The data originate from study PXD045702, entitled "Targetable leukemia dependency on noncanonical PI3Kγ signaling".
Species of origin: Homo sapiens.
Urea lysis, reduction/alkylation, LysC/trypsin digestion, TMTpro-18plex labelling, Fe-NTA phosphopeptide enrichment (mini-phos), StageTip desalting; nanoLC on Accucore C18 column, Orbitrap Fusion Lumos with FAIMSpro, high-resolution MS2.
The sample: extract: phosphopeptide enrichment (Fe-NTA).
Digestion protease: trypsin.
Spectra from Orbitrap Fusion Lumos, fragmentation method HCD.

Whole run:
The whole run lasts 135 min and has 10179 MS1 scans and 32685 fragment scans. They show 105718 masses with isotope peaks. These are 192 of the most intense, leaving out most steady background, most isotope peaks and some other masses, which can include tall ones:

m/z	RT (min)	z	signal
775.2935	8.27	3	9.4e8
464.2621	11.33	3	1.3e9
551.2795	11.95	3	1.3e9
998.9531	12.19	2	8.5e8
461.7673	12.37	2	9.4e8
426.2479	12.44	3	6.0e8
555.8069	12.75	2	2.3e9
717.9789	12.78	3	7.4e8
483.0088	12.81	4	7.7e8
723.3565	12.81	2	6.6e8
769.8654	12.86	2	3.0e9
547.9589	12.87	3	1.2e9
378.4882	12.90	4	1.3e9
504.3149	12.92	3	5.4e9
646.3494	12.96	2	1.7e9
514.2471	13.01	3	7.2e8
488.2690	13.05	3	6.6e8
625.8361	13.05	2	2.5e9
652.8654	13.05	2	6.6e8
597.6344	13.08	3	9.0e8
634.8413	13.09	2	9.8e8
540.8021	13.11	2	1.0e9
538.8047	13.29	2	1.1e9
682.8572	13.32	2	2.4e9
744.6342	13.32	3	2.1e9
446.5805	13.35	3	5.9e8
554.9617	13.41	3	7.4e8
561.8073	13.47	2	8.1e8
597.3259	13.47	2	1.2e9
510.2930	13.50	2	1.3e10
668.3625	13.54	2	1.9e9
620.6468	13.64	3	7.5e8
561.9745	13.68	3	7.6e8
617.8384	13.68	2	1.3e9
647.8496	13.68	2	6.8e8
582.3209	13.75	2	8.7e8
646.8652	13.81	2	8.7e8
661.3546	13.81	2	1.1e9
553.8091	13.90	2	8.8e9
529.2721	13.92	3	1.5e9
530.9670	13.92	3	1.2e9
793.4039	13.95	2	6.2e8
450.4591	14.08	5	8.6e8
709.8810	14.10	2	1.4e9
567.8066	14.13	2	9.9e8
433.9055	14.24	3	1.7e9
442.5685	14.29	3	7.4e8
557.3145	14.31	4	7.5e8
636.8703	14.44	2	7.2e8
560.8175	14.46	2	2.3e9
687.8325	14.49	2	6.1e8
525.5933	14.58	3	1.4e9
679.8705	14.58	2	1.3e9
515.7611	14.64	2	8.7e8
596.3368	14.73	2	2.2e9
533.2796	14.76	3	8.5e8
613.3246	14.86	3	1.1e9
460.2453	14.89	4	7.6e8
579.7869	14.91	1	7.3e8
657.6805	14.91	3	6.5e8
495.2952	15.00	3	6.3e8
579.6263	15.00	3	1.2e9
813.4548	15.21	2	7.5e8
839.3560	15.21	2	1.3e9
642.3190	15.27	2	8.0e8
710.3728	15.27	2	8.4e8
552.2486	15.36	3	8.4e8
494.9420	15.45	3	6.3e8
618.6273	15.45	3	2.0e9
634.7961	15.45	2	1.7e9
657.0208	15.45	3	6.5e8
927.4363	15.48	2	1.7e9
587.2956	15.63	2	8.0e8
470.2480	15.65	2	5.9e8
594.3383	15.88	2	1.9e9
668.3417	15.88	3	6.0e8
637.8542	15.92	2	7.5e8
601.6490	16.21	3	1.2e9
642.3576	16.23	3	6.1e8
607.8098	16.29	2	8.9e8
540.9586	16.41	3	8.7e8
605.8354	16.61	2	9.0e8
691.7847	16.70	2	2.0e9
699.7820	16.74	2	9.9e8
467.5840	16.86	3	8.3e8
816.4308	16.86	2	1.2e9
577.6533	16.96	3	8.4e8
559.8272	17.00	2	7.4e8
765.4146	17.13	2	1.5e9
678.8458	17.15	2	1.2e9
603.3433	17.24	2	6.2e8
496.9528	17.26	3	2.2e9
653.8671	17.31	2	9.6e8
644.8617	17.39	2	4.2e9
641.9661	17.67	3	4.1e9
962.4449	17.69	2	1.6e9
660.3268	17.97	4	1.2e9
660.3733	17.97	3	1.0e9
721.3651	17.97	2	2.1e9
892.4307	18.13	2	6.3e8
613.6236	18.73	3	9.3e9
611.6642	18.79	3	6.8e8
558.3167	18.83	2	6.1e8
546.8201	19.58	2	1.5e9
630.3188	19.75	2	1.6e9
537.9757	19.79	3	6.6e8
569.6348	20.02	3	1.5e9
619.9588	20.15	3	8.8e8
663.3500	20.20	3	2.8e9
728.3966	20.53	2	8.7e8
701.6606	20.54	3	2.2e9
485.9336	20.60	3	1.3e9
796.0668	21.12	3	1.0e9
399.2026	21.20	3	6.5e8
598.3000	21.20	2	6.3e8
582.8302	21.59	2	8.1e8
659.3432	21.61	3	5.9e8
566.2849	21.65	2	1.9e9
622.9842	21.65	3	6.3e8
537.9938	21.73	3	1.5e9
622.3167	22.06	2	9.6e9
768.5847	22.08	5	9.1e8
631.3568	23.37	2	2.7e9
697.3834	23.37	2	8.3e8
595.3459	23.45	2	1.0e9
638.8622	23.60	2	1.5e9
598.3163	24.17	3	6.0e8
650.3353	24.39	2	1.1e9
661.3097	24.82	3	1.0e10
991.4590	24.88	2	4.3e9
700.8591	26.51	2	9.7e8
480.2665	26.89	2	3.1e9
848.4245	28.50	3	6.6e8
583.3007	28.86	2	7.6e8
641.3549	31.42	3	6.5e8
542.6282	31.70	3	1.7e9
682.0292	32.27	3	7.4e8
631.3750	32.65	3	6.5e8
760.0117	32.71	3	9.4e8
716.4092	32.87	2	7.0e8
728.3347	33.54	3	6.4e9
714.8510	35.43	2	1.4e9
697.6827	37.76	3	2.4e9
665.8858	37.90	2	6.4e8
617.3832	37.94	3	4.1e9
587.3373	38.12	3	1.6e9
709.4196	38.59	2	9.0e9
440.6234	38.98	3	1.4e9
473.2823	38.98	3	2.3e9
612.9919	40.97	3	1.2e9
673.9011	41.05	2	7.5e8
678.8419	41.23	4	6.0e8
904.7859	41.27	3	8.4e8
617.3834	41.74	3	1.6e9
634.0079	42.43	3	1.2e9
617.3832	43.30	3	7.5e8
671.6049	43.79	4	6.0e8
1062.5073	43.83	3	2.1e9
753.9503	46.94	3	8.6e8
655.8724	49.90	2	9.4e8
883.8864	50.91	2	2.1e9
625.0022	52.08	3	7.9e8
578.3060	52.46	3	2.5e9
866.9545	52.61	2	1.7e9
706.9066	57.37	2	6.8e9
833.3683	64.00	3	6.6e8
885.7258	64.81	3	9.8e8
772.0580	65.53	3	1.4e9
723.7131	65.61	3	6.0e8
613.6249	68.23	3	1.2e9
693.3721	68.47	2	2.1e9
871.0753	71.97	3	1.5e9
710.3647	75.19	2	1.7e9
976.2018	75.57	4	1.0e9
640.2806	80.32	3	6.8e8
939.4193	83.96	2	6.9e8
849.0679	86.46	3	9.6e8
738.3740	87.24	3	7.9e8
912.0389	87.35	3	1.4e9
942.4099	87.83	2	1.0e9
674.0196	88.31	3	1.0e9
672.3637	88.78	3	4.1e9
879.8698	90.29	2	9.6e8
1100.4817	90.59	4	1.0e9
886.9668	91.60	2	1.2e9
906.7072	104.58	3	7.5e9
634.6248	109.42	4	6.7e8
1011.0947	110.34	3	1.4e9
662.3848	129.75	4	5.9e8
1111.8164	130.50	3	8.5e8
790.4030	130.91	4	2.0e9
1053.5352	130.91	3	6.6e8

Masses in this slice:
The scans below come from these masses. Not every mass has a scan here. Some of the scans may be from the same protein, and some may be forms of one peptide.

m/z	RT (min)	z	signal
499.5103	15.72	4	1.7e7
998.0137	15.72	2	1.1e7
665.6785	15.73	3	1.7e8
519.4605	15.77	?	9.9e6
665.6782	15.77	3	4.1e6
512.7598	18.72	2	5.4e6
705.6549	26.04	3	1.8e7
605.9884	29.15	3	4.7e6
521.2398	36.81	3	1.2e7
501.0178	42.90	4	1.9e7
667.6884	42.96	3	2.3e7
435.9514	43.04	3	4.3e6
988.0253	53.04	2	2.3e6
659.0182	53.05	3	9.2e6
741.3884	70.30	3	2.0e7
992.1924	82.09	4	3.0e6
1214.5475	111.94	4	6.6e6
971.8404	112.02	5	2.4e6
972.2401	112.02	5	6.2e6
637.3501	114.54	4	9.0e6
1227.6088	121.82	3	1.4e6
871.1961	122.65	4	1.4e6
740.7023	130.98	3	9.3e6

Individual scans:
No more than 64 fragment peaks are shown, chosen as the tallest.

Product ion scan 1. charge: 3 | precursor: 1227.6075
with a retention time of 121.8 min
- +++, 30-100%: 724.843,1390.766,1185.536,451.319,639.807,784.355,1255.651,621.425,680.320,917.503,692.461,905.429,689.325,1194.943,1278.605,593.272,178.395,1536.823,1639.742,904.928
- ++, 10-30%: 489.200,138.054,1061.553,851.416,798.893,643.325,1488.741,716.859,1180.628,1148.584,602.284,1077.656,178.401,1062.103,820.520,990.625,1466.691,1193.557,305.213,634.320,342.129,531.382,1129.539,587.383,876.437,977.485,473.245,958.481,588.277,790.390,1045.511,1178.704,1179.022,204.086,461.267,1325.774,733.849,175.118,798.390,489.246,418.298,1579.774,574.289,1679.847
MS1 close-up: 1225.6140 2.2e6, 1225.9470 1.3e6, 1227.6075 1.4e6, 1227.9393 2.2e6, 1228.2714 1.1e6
Best hit: [+304.2071]-SSGGSGGGPLSHFYSGS[+79.9663]PTSYFTSGLQAGLK[+304.2071] picked at isotope +1
Reliability: 80%
Close rivals: [+304.2071]-SSGGSGGGPLSHFYS[+79.9663]GSPTSYFTSGLQAGLK[+304.2071] picked at isotope +1 (15%)
Same sequence; the site is what is uncertain.
From: Isoform 2 of Ribonucleoprotein PTB-binding 1 (RAVER1, Q8IY67-2)
Fragment assignments, assuming the first: y1 = 451.319, y3 = 621.425, y4 = 692.461, y5 = 820.520, y7 = 990.625, y8 = 1077.656, y9 = 1178.704, y10 = 1325.774, b8 = 851.416, b10 = 1061.553, b11 = 1148.584, b12++ = 643.325, b13++ = 716.859, b14++ = 798.390, b2-H2O = 461.267, b12-H2O++ = 634.320, b17-H3PO4++ = 904.928, tag ion = 305.213, b14++ iso1 = 798.893, b17-H3PO4++ iso1 = 905.429

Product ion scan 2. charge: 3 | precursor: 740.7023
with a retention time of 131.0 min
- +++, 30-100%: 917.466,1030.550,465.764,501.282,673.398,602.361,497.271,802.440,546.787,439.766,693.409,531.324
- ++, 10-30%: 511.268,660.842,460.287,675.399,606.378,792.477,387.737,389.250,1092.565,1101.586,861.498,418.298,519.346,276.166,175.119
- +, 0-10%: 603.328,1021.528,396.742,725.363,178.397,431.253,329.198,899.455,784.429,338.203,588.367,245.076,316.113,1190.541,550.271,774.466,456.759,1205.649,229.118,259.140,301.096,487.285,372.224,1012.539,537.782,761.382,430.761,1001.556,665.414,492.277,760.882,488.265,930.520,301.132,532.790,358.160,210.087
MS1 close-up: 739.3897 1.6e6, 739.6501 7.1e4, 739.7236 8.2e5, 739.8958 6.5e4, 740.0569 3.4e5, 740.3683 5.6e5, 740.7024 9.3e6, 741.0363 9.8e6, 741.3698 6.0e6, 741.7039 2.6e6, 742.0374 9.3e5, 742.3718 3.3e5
Best hit: [+304.2071]-LTSSVS[+79.9663]C[+57.0215]ALDEAAAALTR
Reliability: 99%
From: Ankyrin repeat domain-containing protein 17 (ANKRD17, O75179) (or a close relative)
Fragment assignments: y1 = 175.119, y2 = 276.166, y3 = 389.250, y4 = 460.287, y5 = 531.324, y6 = 602.361, y7 = 673.398, y8 = 802.440, y9 = 917.466, y10 = 1030.550, y11 = 1101.586, b1 = 418.298, b2 = 519.346, b3 = 606.378, b4 = 693.409, b5 = 792.477, b8 = 1190.541, y2-NH3 = 259.140, y3-NH3 = 372.224, y8-H2O = 784.429, y9-H2O = 899.455, y10-H2O = 1012.539, b3-H2O = 588.367, b4-H2O = 675.399, b5-H2O = 774.466, b6-H3PO4 = 861.498, b7-H3PO4 = 1021.528, b8-H3PO4 = 1092.565, b9-H3PO4 = 1205.649, a4 = 665.414, int. LD = 229.118, int. DE = 245.076, int. DEA = 316.113, int. LDE = 358.160

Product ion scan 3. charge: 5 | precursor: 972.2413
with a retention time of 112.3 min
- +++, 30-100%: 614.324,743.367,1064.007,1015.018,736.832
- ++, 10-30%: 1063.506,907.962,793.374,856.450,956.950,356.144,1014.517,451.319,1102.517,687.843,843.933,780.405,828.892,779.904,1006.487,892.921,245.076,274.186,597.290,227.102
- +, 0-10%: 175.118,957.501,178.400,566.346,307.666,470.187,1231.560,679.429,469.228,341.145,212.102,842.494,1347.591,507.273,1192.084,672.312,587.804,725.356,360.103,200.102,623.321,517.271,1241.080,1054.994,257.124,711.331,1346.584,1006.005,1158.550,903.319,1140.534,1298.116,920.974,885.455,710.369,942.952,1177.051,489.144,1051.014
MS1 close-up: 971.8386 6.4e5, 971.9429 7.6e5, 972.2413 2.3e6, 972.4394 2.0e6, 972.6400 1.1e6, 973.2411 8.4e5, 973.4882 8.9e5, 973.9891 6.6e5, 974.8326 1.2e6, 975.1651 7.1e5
Best hit: [+304.2071]-SDAS[+79.9663]REELAELAQQVNPEEIQLGEDEDEDEMDLEPNEVR picked at isotope +2
Reliability: 95%
From: Pre-mRNA-splicing factor SYF1 (XAB2, Q9HCS7)
Fragment assignments: y1 = 175.118, y2 = 274.186, y4 = 517.271, y5 = 614.324, y5++ = 307.666, y6 = 743.367, y7 = 856.450, y9 = 1102.517, y10 = 1231.560, y11 = 1346.584, b2 = 507.273, b9++ = 672.312, b10++ = 736.832, b11++ = 793.374, b12++ = 828.892, b13++ = 892.921, b14++ = 956.950, b15++ = 1006.487, b16++ = 1063.506, b19++ = 1241.080, y6-H2O = 725.356, b8-H3PO4++ = 587.804, b9-H3PO4++ = 623.321, b10-H3PO4++ = 687.843, b12-H3PO4++ = 779.904, b13-H3PO4++ = 843.933, b14-H3PO4++ = 907.962, b15-H3PO4++ = 957.501, b16-H3PO4++ = 1014.517, b16-NH3++ = 1054.994, b19-H3PO4++ = 1192.084, int. AQ = 200.102, int. NP = 212.102, int. PE = 227.102, int. ED = 245.076, int. QQ = 257.124, int. NPE = 341.145, int. PEE = 356.144, int. DED = 360.103, int. PEEI = 469.228, int. NPEE = 470.187, int. EDED = 489.144, int. PEEIQ = 597.290, int. PEEIQL = 710.369, b12-H3PO4++ iso1 = 780.405, b16-H3PO4++ iso1 = 1015.018, b16++ iso1 = 1064.007, y11 iso1 = 1347.591

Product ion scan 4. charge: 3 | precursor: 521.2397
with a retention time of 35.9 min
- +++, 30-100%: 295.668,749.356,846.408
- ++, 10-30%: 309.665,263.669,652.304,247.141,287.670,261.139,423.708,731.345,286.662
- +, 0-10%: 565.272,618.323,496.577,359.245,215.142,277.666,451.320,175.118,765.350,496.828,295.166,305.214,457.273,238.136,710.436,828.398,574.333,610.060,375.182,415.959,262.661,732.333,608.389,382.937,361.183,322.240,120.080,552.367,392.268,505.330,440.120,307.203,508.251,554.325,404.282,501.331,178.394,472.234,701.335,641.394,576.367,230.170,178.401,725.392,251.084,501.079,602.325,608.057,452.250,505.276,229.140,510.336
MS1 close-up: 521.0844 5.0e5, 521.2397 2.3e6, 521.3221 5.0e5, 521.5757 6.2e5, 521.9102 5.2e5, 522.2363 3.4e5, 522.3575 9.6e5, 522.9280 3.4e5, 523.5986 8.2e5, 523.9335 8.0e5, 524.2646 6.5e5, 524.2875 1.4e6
Best hit: [+304.2071]-M[+15.9949]S[+79.9663]PPPSGFGER
Reliability: 99%
From: Isoform 2 of Ribonucleoprotein PTB-binding 1 (RAVER1, Q8IY67-2)
Fragment assignments: y1 = 175.118, y3 = 361.183, y4 = 508.251, y5 = 565.272, y6 = 652.304, y7 = 749.356, y7++ = 375.182, y8 = 846.408, y8++ = 423.708, y9++ = 472.234, b1 = 452.250, y7-H2O = 731.345, y7-NH3 = 732.333, y8-H2O = 828.398, b3-H3PO4 = 618.323, imm. F = 120.080, tag ion = 305.214

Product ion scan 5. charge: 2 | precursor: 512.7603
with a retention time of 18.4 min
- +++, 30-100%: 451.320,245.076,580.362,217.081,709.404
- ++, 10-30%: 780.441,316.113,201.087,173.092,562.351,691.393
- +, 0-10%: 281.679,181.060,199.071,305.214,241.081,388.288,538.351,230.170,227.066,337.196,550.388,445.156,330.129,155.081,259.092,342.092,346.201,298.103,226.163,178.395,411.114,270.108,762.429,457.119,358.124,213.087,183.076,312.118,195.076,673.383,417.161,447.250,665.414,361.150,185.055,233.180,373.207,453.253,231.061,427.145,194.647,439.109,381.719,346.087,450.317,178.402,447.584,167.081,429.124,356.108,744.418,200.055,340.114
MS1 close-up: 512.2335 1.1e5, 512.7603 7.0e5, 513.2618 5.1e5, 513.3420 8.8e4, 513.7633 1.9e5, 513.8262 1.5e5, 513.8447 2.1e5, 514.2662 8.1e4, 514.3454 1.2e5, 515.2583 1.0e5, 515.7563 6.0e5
Best hit: unassigned

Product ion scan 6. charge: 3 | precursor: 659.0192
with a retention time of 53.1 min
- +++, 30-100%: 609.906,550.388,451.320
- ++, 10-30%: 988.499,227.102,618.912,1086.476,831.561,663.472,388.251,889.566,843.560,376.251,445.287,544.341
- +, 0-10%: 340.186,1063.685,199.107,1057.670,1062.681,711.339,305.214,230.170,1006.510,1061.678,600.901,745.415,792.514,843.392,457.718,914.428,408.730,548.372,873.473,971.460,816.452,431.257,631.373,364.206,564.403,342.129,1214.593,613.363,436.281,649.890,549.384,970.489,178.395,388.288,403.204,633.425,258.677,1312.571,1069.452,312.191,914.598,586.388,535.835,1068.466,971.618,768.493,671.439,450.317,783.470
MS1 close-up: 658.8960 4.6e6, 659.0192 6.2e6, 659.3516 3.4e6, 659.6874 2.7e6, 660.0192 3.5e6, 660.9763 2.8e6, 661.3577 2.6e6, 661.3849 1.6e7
Best hit: [+304.2071]-GS[+79.9663]LSNAGDPEIVK[+304.2071]
Reliability: 95%
From: Nardilysin (NRDC, O43847)
Fragment assignments: y1 = 451.320, y2 = 550.388, y3 = 663.472, y4 = 792.514, y5 = 889.566, y5++ = 445.287, b5 = 843.392, b6 = 914.428, b8 = 1086.476, b10 = 1312.571, y4-NH3++ = 388.251, y5-H2O++ = 436.281, b2-H3PO4 = 431.257, b3-H3PO4 = 544.341, b4-H3PO4 = 631.373, b4-H2O = 711.339, b5-H3PO4 = 745.415, b6-H3PO4 = 816.452, b7-H3PO4 = 873.473, b8-H3PO4 = 988.499, b8-H2O = 1068.466, b8-NH3 = 1069.452, b10-H3PO4 = 1214.593, int. PE-CO = 199.107, int. PE = 227.102, int. PEI = 340.186, int. DPE = 342.129, tag ion = 305.214

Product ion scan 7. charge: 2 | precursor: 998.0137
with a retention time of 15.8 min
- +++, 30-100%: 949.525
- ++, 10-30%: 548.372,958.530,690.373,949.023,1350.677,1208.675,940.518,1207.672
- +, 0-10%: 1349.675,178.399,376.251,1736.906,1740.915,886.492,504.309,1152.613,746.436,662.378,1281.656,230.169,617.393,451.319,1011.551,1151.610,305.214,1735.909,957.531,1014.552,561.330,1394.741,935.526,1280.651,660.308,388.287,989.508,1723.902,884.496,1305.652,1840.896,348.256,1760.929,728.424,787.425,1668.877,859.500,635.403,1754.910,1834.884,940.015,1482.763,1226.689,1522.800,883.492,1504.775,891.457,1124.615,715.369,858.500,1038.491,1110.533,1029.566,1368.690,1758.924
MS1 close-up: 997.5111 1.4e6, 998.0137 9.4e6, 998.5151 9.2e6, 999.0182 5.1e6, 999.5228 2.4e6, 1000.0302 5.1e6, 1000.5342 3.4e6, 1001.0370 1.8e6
Best hit: [+304.2071]-AQGEPVAGHES[+79.9663]PK[+304.2071]
Reliability: 99%
From: Protein transport protein Sec31A (SEC31A, O94979)
Fragment assignments: y1 = 451.319, y2 = 548.372, y3 = 715.369, y6 = 1038.491, y9 = 1305.652, b1 = 376.251, b2 = 504.309, b3 = 561.330, b4 = 690.373, b5 = 787.425, b6 = 886.492, b7 = 957.531, b8 = 1014.552, b9 = 1151.610, b10 = 1280.651, y3-H3PO4 = 617.393, y4-H3PO4 = 746.436, y5-H3PO4 = 883.492, y7-H3PO4 = 1011.551, y9-H3PO4 = 1207.672, b11-H3PO4 = 1349.675, a1 = 348.256, a4 = 662.378, a6 = 858.500, precursor-H3PO4++ = 949.023, tag ion = 305.214, b9 iso1 = 1152.613, y9-H3PO4 iso1 = 1208.675, b11-H3PO4 iso1 = 1350.677

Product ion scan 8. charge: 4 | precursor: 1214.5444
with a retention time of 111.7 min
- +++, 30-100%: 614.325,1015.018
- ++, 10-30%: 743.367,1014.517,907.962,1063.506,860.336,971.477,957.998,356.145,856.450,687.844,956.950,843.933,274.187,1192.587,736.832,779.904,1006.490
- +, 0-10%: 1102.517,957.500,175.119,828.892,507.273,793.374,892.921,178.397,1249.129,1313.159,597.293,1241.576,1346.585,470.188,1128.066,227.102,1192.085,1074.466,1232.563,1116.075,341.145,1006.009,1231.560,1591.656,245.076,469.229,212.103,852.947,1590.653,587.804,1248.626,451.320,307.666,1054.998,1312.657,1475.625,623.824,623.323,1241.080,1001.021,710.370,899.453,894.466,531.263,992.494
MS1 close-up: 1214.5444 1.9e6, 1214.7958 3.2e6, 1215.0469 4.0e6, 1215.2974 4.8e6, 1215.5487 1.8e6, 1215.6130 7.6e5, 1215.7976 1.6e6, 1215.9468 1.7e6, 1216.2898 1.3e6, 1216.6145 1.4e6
Best hit: [+304.2071]-SDAS[+79.9663]REELAELAQQVNPEEIQLGEDEDEDEMDLEPNEVR
Reliability: 95%
From: Pre-mRNA-splicing factor SYF1 (XAB2, Q9HCS7)
Fragment assignments: y1 = 175.119, y2 = 274.187, y5 = 614.325, y5++ = 307.666, y6 = 743.367, y7 = 856.450, y8 = 971.477, y9 = 1102.517, y10 = 1231.560, y11 = 1346.585, y12 = 1475.625, y13 = 1590.653, b2 = 507.273, b10++ = 736.832, b11++ = 793.374, b12++ = 828.892, b13++ = 892.921, b14++ = 956.950, b15++ = 1006.490, b16++ = 1063.506, b19++ = 1241.080, y5-NH3 = 597.293, b7-H3PO4++ = 531.263, b8-H3PO4++ = 587.804, b9-H3PO4++ = 623.323, b10-H3PO4++ = 687.844, b12-H3PO4++ = 779.904, b13-H3PO4++ = 843.933, b14-H3PO4++ = 907.962, b15-H3PO4++ = 957.500, b16-H3PO4++ = 1014.517, b16-NH3++ = 1054.998, b19-H3PO4++ = 1192.085, b19-NH3++ = 1232.563, b20-H3PO4++ = 1248.626, b21-H3PO4++ = 1312.657, int. NP = 212.103, int. PE = 227.102, int. ED = 245.076, int. NPE = 341.145, int. PEE = 356.145, int. PEEI = 469.229, int. NPEE = 470.188, int. PEEIQL = 710.370, b9-H3PO4++ iso1 = 623.824, b15-H3PO4++ iso1 = 957.998, b16-H3PO4++ iso1 = 1015.018, b19-H3PO4++ iso1 = 1192.587, b19++ iso1 = 1241.576, b20-H3PO4++ iso1 = 1249.129, b21-H3PO4++ iso1 = 1313.159, y13 iso1 = 1591.656

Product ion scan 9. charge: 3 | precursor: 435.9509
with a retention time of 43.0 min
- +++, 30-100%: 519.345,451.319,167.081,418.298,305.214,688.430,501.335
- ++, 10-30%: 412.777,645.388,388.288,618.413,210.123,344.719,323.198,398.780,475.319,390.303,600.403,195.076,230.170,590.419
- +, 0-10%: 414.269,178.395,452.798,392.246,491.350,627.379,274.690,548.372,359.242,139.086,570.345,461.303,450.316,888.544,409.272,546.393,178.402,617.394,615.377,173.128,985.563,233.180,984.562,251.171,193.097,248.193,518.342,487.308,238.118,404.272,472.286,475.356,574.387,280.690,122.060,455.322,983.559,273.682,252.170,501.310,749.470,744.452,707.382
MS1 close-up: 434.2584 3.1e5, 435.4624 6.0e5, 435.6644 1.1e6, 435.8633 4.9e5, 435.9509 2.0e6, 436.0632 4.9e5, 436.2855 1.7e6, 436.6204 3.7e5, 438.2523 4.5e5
Best hit: [+304.2071]-LTVAS[-18.0106]PK[+304.2071]
Reliability: 90%
From: Ankyrin repeat domain-containing protein 17 (ANKRD17, O75179)
Fragment assignments: y1 = 451.319, y2 = 548.372, y2++ = 274.690, y3 = 617.394, y4 = 688.430, y4++ = 344.719, y6 = 888.544, b1 = 418.298, b2 = 519.345, b3 = 618.413, b2-H2O = 501.335, b3-H2O = 600.403, a1 = 390.303, a2 = 491.350, a3 = 590.419, int. S[-18.0106]P-CO = 139.086, int. S[-18.0106]P = 167.081, int. AS[-18.0106]P = 238.118, tag ion = 305.214

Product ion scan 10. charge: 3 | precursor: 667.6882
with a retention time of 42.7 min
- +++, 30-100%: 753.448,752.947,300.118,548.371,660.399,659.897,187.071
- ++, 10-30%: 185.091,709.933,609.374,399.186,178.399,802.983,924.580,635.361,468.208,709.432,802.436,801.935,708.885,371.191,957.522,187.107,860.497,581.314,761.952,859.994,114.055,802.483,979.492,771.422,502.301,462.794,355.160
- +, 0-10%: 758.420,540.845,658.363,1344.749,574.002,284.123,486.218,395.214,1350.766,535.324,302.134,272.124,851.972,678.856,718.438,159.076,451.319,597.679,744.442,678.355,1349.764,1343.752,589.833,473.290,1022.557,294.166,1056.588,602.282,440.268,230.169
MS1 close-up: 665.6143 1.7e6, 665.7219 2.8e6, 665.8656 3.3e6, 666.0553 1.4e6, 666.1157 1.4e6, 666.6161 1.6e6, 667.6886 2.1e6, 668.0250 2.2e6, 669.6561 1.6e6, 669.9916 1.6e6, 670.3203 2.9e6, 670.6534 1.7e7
Best hit: [+42.0106]-AADVSVTHRPPLS[+79.9663]PK[+304.2071]
Reliability: 99%
From: Isoform 2 of Ribonucleoprotein PTB-binding 1 (RAVER1, Q8IY67-2) (or a close relative)
Fragment assignments: y1 = 451.319, y2 = 548.371, y6 = 1022.557, y7++ = 589.833, y8++ = 658.363, y9++ = 708.885, y10++ = 758.420, y11++ = 801.935, b1 = 114.055, b2 = 185.091, b3 = 300.118, b4 = 399.186, b5 = 486.218, b9 = 979.492, y6-H3PO4 = 924.580, y6-H3PO4++ = 462.794, y7-H3PO4++ = 540.845, y7-NH3++ = 581.314, y8-H3PO4++ = 609.374, y9-H3PO4++ = 659.897, y10-H3PO4++ = 709.432, y11-H3PO4++ = 752.947, y12-H3PO4++ = 802.483, y13-H3PO4++ = 859.994, b5-H2O = 468.208, b13-H3PO4++ = 678.355, a3 = 272.124, a4 = 371.191, int. AD-CO = 159.076, int. AD = 187.071, int. VS = 187.107, int. DVS-H2O = 284.123, int. HR = 294.166, int. DVS = 302.134, int. THR = 395.214, y9-H3PO4++ iso1 = 660.399, b13-H3PO4++ iso1 = 678.856, y10-H3PO4++ iso1 = 709.933, y11-H3PO4++ iso1 = 753.448, y11++ iso1 = 802.436, y13-H3PO4++ iso1 = 860.497

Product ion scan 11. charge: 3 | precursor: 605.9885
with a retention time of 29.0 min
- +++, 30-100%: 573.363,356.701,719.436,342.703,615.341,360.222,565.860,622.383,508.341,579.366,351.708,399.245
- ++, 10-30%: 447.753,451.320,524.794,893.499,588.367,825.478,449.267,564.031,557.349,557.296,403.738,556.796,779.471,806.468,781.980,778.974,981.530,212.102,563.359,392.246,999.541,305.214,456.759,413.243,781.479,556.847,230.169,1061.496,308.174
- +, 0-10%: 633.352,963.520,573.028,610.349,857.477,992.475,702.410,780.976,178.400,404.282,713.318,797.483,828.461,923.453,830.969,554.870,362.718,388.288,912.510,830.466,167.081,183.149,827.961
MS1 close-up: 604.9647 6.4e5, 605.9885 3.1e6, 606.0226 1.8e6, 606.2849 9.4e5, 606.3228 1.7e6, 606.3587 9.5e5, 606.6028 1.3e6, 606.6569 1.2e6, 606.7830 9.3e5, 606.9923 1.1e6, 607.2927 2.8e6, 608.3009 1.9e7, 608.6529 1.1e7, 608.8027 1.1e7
Best hit: [+304.2071]-SGPS[+79.9663]PLSSPNGK[+304.2071]
Reliability: 99%
From: Ankyrin repeat domain-containing protein 17 (ANKRD17, O75179)
Fragment assignments: y1 = 451.320, y2 = 508.341, y3 = 622.383, y4 = 719.436, y4++ = 360.222, y5 = 806.468, y5++ = 403.738, y6 = 893.499, b1 = 392.246, b2 = 449.267, b4 = 713.318, b6 = 923.453, y4-NH3 = 702.410, y4-NH3++ = 351.708, b4-H3PO4 = 615.341, b6-H3PO4 = 825.478, b7-H3PO4 = 912.510, b7-H2O = 992.475, b8-H3PO4 = 999.541, tag ion = 305.214

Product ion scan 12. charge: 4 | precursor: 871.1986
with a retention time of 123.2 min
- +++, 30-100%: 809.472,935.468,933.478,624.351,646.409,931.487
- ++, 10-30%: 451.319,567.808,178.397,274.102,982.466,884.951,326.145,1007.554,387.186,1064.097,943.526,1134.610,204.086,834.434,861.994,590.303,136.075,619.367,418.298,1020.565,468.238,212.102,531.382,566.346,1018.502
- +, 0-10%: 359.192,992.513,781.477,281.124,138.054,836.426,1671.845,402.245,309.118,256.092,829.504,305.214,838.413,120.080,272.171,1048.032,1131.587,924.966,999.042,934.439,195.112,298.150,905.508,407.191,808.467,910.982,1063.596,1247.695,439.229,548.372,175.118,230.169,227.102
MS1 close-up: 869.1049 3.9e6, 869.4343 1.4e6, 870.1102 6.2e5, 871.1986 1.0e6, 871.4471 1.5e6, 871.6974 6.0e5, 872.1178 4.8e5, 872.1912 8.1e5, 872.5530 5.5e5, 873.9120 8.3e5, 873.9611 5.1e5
Best hit: [+304.2071]-LLDYPNNLLSAPPPDVTQLT[+79.9663]PPSHDLNR
Reliability: 98%
From: Ankyrin repeat domain-containing protein 17 (ANKRD17, O75179)
Fragment assignments: y1 = 175.118, y3 = 402.245, y7 = 838.413, y8 = 935.468, y8++ = 468.238, y17++ = 982.466, b1 = 418.298, b2 = 531.382, b3 = 646.409, b4 = 809.472, b6 = 1020.565, b7 = 1134.610, b8 = 1247.695, y9-H3PO4 = 1018.502, y10-H3PO4 = 1131.587, y15-H3PO4 = 1671.845, y15-H3PO4++ = 836.426, y16-H3PO4++ = 884.951, y17-H3PO4++ = 933.478, a4 = 781.477, int. PP = 195.112, int. PN = 212.102, int. PNN = 326.145, int. PPPD = 407.191, int. PNNL = 439.229, imm. Y = 136.075, tag ion = 305.214

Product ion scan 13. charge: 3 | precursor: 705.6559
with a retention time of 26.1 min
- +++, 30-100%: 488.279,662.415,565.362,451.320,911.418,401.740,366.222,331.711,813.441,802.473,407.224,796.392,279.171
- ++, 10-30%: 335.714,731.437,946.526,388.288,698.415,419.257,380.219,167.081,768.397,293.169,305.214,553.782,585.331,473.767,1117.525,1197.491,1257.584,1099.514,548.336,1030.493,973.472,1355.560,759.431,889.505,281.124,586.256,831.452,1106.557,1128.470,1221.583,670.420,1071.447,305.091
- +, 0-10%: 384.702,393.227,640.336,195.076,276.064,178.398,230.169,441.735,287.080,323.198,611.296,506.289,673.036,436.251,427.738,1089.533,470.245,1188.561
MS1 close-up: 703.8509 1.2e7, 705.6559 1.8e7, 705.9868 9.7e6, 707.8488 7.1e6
Best hit: [+304.2071]-NS[+79.9663]PLDC[+57.0215]GSAS[+79.9663]PNK[+304.2071]
Reliability: 99%
From: Ankyrin repeat domain-containing protein 17 (ANKRD17, O75179)
Fragment assignments: y1 = 451.320, y2 = 565.362, y3 = 662.415, y3++ = 331.711, b1 = 419.257, b2 = 586.256, b4 = 796.392, b5 = 911.418, b6 = 1071.447, b7 = 1128.470, y2-NH3 = 548.336, y3-NH3++ = 323.198, y4-H3PO4 = 731.437, y4-H3PO4++ = 366.222, y5-H3PO4 = 802.473, y5-H3PO4++ = 401.740, y6-H3PO4 = 889.505, y7-H3PO4 = 946.526, y7-H3PO4++ = 473.767, y8-H3PO4 = 1106.557, y8-H3PO4++ = 553.782, y9-H3PO4 = 1221.583, y9-H3PO4++ = 611.296, b2-H3PO4 = 488.279, b3-H3PO4 = 585.331, b4-H3PO4 = 698.415, b5-H3PO4 = 813.441, b6-H3PO4 = 973.472, b7-H3PO4 = 1030.493, b8-H3PO4 = 1117.525, b8-H2O = 1197.491, b9-H3PO4 = 1188.561, b10-H3PO4 = 1355.560, a4 = 768.397, int. DC[+57.0215] = 276.064, int. C[+57.0215]GS-H2O = 287.080, int. C[+57.0215]GS = 305.091, tag ion = 305.214

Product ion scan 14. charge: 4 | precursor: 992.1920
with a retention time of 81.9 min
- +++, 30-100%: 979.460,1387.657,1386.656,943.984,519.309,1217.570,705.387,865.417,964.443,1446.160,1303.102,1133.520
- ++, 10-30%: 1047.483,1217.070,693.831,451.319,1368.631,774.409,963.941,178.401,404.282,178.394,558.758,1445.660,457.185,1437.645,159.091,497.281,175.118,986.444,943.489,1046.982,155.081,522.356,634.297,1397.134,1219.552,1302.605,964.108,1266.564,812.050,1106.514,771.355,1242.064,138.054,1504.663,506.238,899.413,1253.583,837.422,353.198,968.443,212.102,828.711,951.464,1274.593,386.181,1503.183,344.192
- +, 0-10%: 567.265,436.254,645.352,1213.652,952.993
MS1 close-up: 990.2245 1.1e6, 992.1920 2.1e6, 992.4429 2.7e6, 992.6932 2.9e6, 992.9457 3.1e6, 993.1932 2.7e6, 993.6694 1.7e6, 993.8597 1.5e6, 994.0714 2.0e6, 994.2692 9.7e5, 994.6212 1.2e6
Best hit: [+304.2071]-VDWC[+57.0215]NPGMGNPMIHRPMS[+79.9663]DPGVFSQHQAMER
Reliability: 99%
From: Ankyrin repeat domain-containing protein 17 (ANKRD17, O75179)
Fragment assignments: y1 = 175.118, y4 = 506.238, y5 = 634.297, y6 = 771.355, y6++ = 386.181, y7 = 899.413, y8 = 986.444, y9++ = 567.265, y12 = 1386.656, y12++ = 693.831, b1 = 404.282, b2 = 519.309, b3 = 705.387, b4 = 865.417, b5 = 979.460, y21-H3PO4++ = 1217.070, y23-H3PO4++ = 1302.605, a4 = 837.422, a5 = 951.464, int. PG = 155.081, int. NP = 212.102, int. PGMGN = 457.185, imm. W = 159.091, y21-H3PO4++ iso1 = 1217.570, y23-H3PO4++ iso1 = 1303.102, y12 iso1 = 1387.657

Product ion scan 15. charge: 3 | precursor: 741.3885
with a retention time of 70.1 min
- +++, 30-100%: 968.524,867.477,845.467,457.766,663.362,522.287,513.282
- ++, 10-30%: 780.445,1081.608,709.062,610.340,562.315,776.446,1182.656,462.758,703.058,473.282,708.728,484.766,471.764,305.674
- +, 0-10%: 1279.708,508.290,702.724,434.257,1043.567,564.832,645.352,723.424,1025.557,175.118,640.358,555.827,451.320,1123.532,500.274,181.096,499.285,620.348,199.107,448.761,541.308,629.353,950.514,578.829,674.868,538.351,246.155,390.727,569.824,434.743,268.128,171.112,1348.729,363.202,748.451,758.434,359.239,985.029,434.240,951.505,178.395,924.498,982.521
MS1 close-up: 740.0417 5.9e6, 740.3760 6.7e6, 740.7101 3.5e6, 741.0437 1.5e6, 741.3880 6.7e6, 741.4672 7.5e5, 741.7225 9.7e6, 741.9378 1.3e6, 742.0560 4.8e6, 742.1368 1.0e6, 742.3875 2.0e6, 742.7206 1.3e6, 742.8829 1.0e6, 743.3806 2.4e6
Best hit: [+304.2071]-EQTLS[+79.9663]PTITSGLHNIAR
Reliability: 99%
From: Protein transport protein Sec31A (SEC31A, O94979)
Fragment assignments: y1 = 175.118, y2 = 246.155, y3 = 359.239, y4 = 473.282, y5 = 610.340, y5++ = 305.674, y6 = 723.424, y7 = 780.445, y7++ = 390.727, y8 = 867.477, y8++ = 434.240, y9 = 968.524, y9++ = 484.766, y10 = 1081.608, y10++ = 541.308, y11 = 1182.656, y12 = 1279.708, y12++ = 640.358, b1 = 434.257, b2 = 562.315, b3 = 663.362, b4 = 776.446, y9-H2O = 950.514, y9-NH3 = 951.505, y13-H3PO4 = 1348.729, y13-H3PO4++ = 674.868, b3-H2O = 645.352, b4-H2O = 758.434, b5-H3PO4 = 845.467, b7-H3PO4 = 1043.567, b7-H2O = 1123.532, a4 = 748.451, precursor-H3PO4+++ = 708.728, int. GL = 171.112, int. PT-H2O = 181.096, int. PT = 199.107, int. PTITS = 500.274, y8++ iso1 = 434.743, precursor-H3PO4+++ iso1 = 709.062

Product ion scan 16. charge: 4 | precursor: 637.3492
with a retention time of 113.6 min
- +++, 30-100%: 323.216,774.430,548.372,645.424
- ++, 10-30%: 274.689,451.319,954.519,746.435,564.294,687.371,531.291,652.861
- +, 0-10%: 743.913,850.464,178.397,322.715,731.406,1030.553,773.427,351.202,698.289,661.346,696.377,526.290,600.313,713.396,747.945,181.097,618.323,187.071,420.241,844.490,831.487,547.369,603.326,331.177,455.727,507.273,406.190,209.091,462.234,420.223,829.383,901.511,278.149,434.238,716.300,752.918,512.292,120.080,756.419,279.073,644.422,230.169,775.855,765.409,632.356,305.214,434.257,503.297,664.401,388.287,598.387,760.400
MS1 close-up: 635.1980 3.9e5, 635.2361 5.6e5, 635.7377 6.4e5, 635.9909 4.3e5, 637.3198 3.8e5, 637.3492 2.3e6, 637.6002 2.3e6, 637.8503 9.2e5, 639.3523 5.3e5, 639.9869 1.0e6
Best hit: [+304.2071]-DSGPLPT[+79.9663]PPGVSLLGEPPK[+304.2071]
Reliability: 99%
From: Isoform 2 of Ribonucleoprotein PTB-binding 1 (RAVER1, Q8IY67-2)
Fragment assignments: y1 = 451.319, y2 = 548.372, y2++ = 274.689, y3 = 645.424, y3++ = 323.216, y5 = 831.487, y12++ = 747.945, b1 = 420.241, b2 = 507.273, b3 = 564.294, b4 = 661.346, b5 = 774.430, b5-H2O = 756.419, b7-H3PO4 = 954.519, a5 = 746.435, int. GE = 187.071, int. PT[+79.9663] = 279.073, int. PPGV = 351.202, tag ion = 305.214

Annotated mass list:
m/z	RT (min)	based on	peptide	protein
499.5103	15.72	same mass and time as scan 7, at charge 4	[+304.2071]-AQGEPVAGHES[+79.9663]PK[+304.2071]	SEC31A
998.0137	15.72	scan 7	[+304.2071]-AQGEPVAGHES[+79.9663]PK[+304.2071]	SEC31A
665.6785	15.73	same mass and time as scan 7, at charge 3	[+304.2071]-AQGEPVAGHES[+79.9663]PK[+304.2071]	SEC31A
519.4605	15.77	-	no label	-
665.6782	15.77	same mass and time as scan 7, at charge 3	[+304.2071]-AQGEPVAGHES[+79.9663]PK[+304.2071]	SEC31A
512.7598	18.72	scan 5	no label	-
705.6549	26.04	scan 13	[+304.2071]-NS[+79.9663]PLDC[+57.0215]GSAS[+79.9663]PNK[+304.2071]	ANKRD17
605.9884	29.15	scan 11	[+304.2071]-SGPS[+79.9663]PLSSPNGK[+304.2071]	ANKRD17
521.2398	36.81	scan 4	[+304.2071]-M[+15.9949]S[+79.9663]PPPSGFGER	RAVER1
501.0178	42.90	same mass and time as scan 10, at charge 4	[+42.0106]-AADVSVTHRPPLS[+79.9663]PK[+304.2071]	RAVER1 (or a close relative)
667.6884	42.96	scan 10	[+42.0106]-AADVSVTHRPPLS[+79.9663]PK[+304.2071]	RAVER1 (or a close relative)
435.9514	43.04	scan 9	[+304.2071]-LTVAS[-18.0106]PK[+304.2071]	ANKRD17
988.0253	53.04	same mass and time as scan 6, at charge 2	[+304.2071]-GS[+79.9663]LSNAGDPEIVK[+304.2071]	NRDC
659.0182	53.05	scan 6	[+304.2071]-GS[+79.9663]LSNAGDPEIVK[+304.2071]	NRDC
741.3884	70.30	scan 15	[+304.2071]-EQTLS[+79.9663]PTITSGLHNIAR	SEC31A
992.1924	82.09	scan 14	[+304.2071]-VDWC[+57.0215]NPGMGNPMIHRPMS[+79.9663]DPGVFSQHQAMER	ANKRD17
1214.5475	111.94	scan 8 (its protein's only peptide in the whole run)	[+304.2071]-SDAS[+79.9663]REELAELAQQVNPEEIQLGEDEDEDEMDLEPNEVR	XAB2 (rests on one peptide)
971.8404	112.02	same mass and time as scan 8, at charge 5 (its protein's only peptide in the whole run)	[+304.2071]-SDAS[+79.9663]REELAELAQQVNPEEIQLGEDEDEDEMDLEPNEVR	XAB2 (rests on one peptide)
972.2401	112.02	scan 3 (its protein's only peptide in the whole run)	[+304.2071]-SDAS[+79.9663]REELAELAQQVNPEEIQLGEDEDEDEMDLEPNEVR picked at isotope +2	XAB2 (rests on one peptide)
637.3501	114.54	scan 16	[+304.2071]-DSGPLPT[+79.9663]PPGVSLLGEPPK[+304.2071]	RAVER1
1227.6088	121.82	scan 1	[+304.2071]-SSGGSGGGPLSHFYSGS[+79.9663]PTSYFTSGLQAGLK[+304.2071] picked at isotope +1 (site uncertain)	RAVER1
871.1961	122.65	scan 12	[+304.2071]-LLDYPNNLLSAPPPDVTQLT[+79.9663]PPSHDLNR	ANKRD17
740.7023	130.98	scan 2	[+304.2071]-LTSSVS[+79.9663]C[+57.0215]ALDEAAAALTR	ANKRD17 (or a close relative)

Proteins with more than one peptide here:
- Scans 1, 4, 10 and 16: 4 peptides of Isoform 2 of Ribonucleoprotein PTB-binding 1 (RAVER1, Q8IY67-2). These scans cover residues 2-16, 482-500 and 616-657 of its 739 residues. 1 of the peptides could also come from a close relative.
- Scans 2, 9, 11, 12, 13 and 14: 6 peptides of Ankyrin repeat domain-containing protein 17 (ANKRD17, O75179). These scans cover residues 204-221, 716-743, 1693-1711, 2058-2070 and 2472-2502 of its 2603 residues. 1 of the peptides could also come from a close relative.
- Scans 7 and 15: 2 peptides of Protein transport protein Sec31A (SEC31A, O94979). These scans cover residues 789-801 and 1159-1175 of its 1220 residues.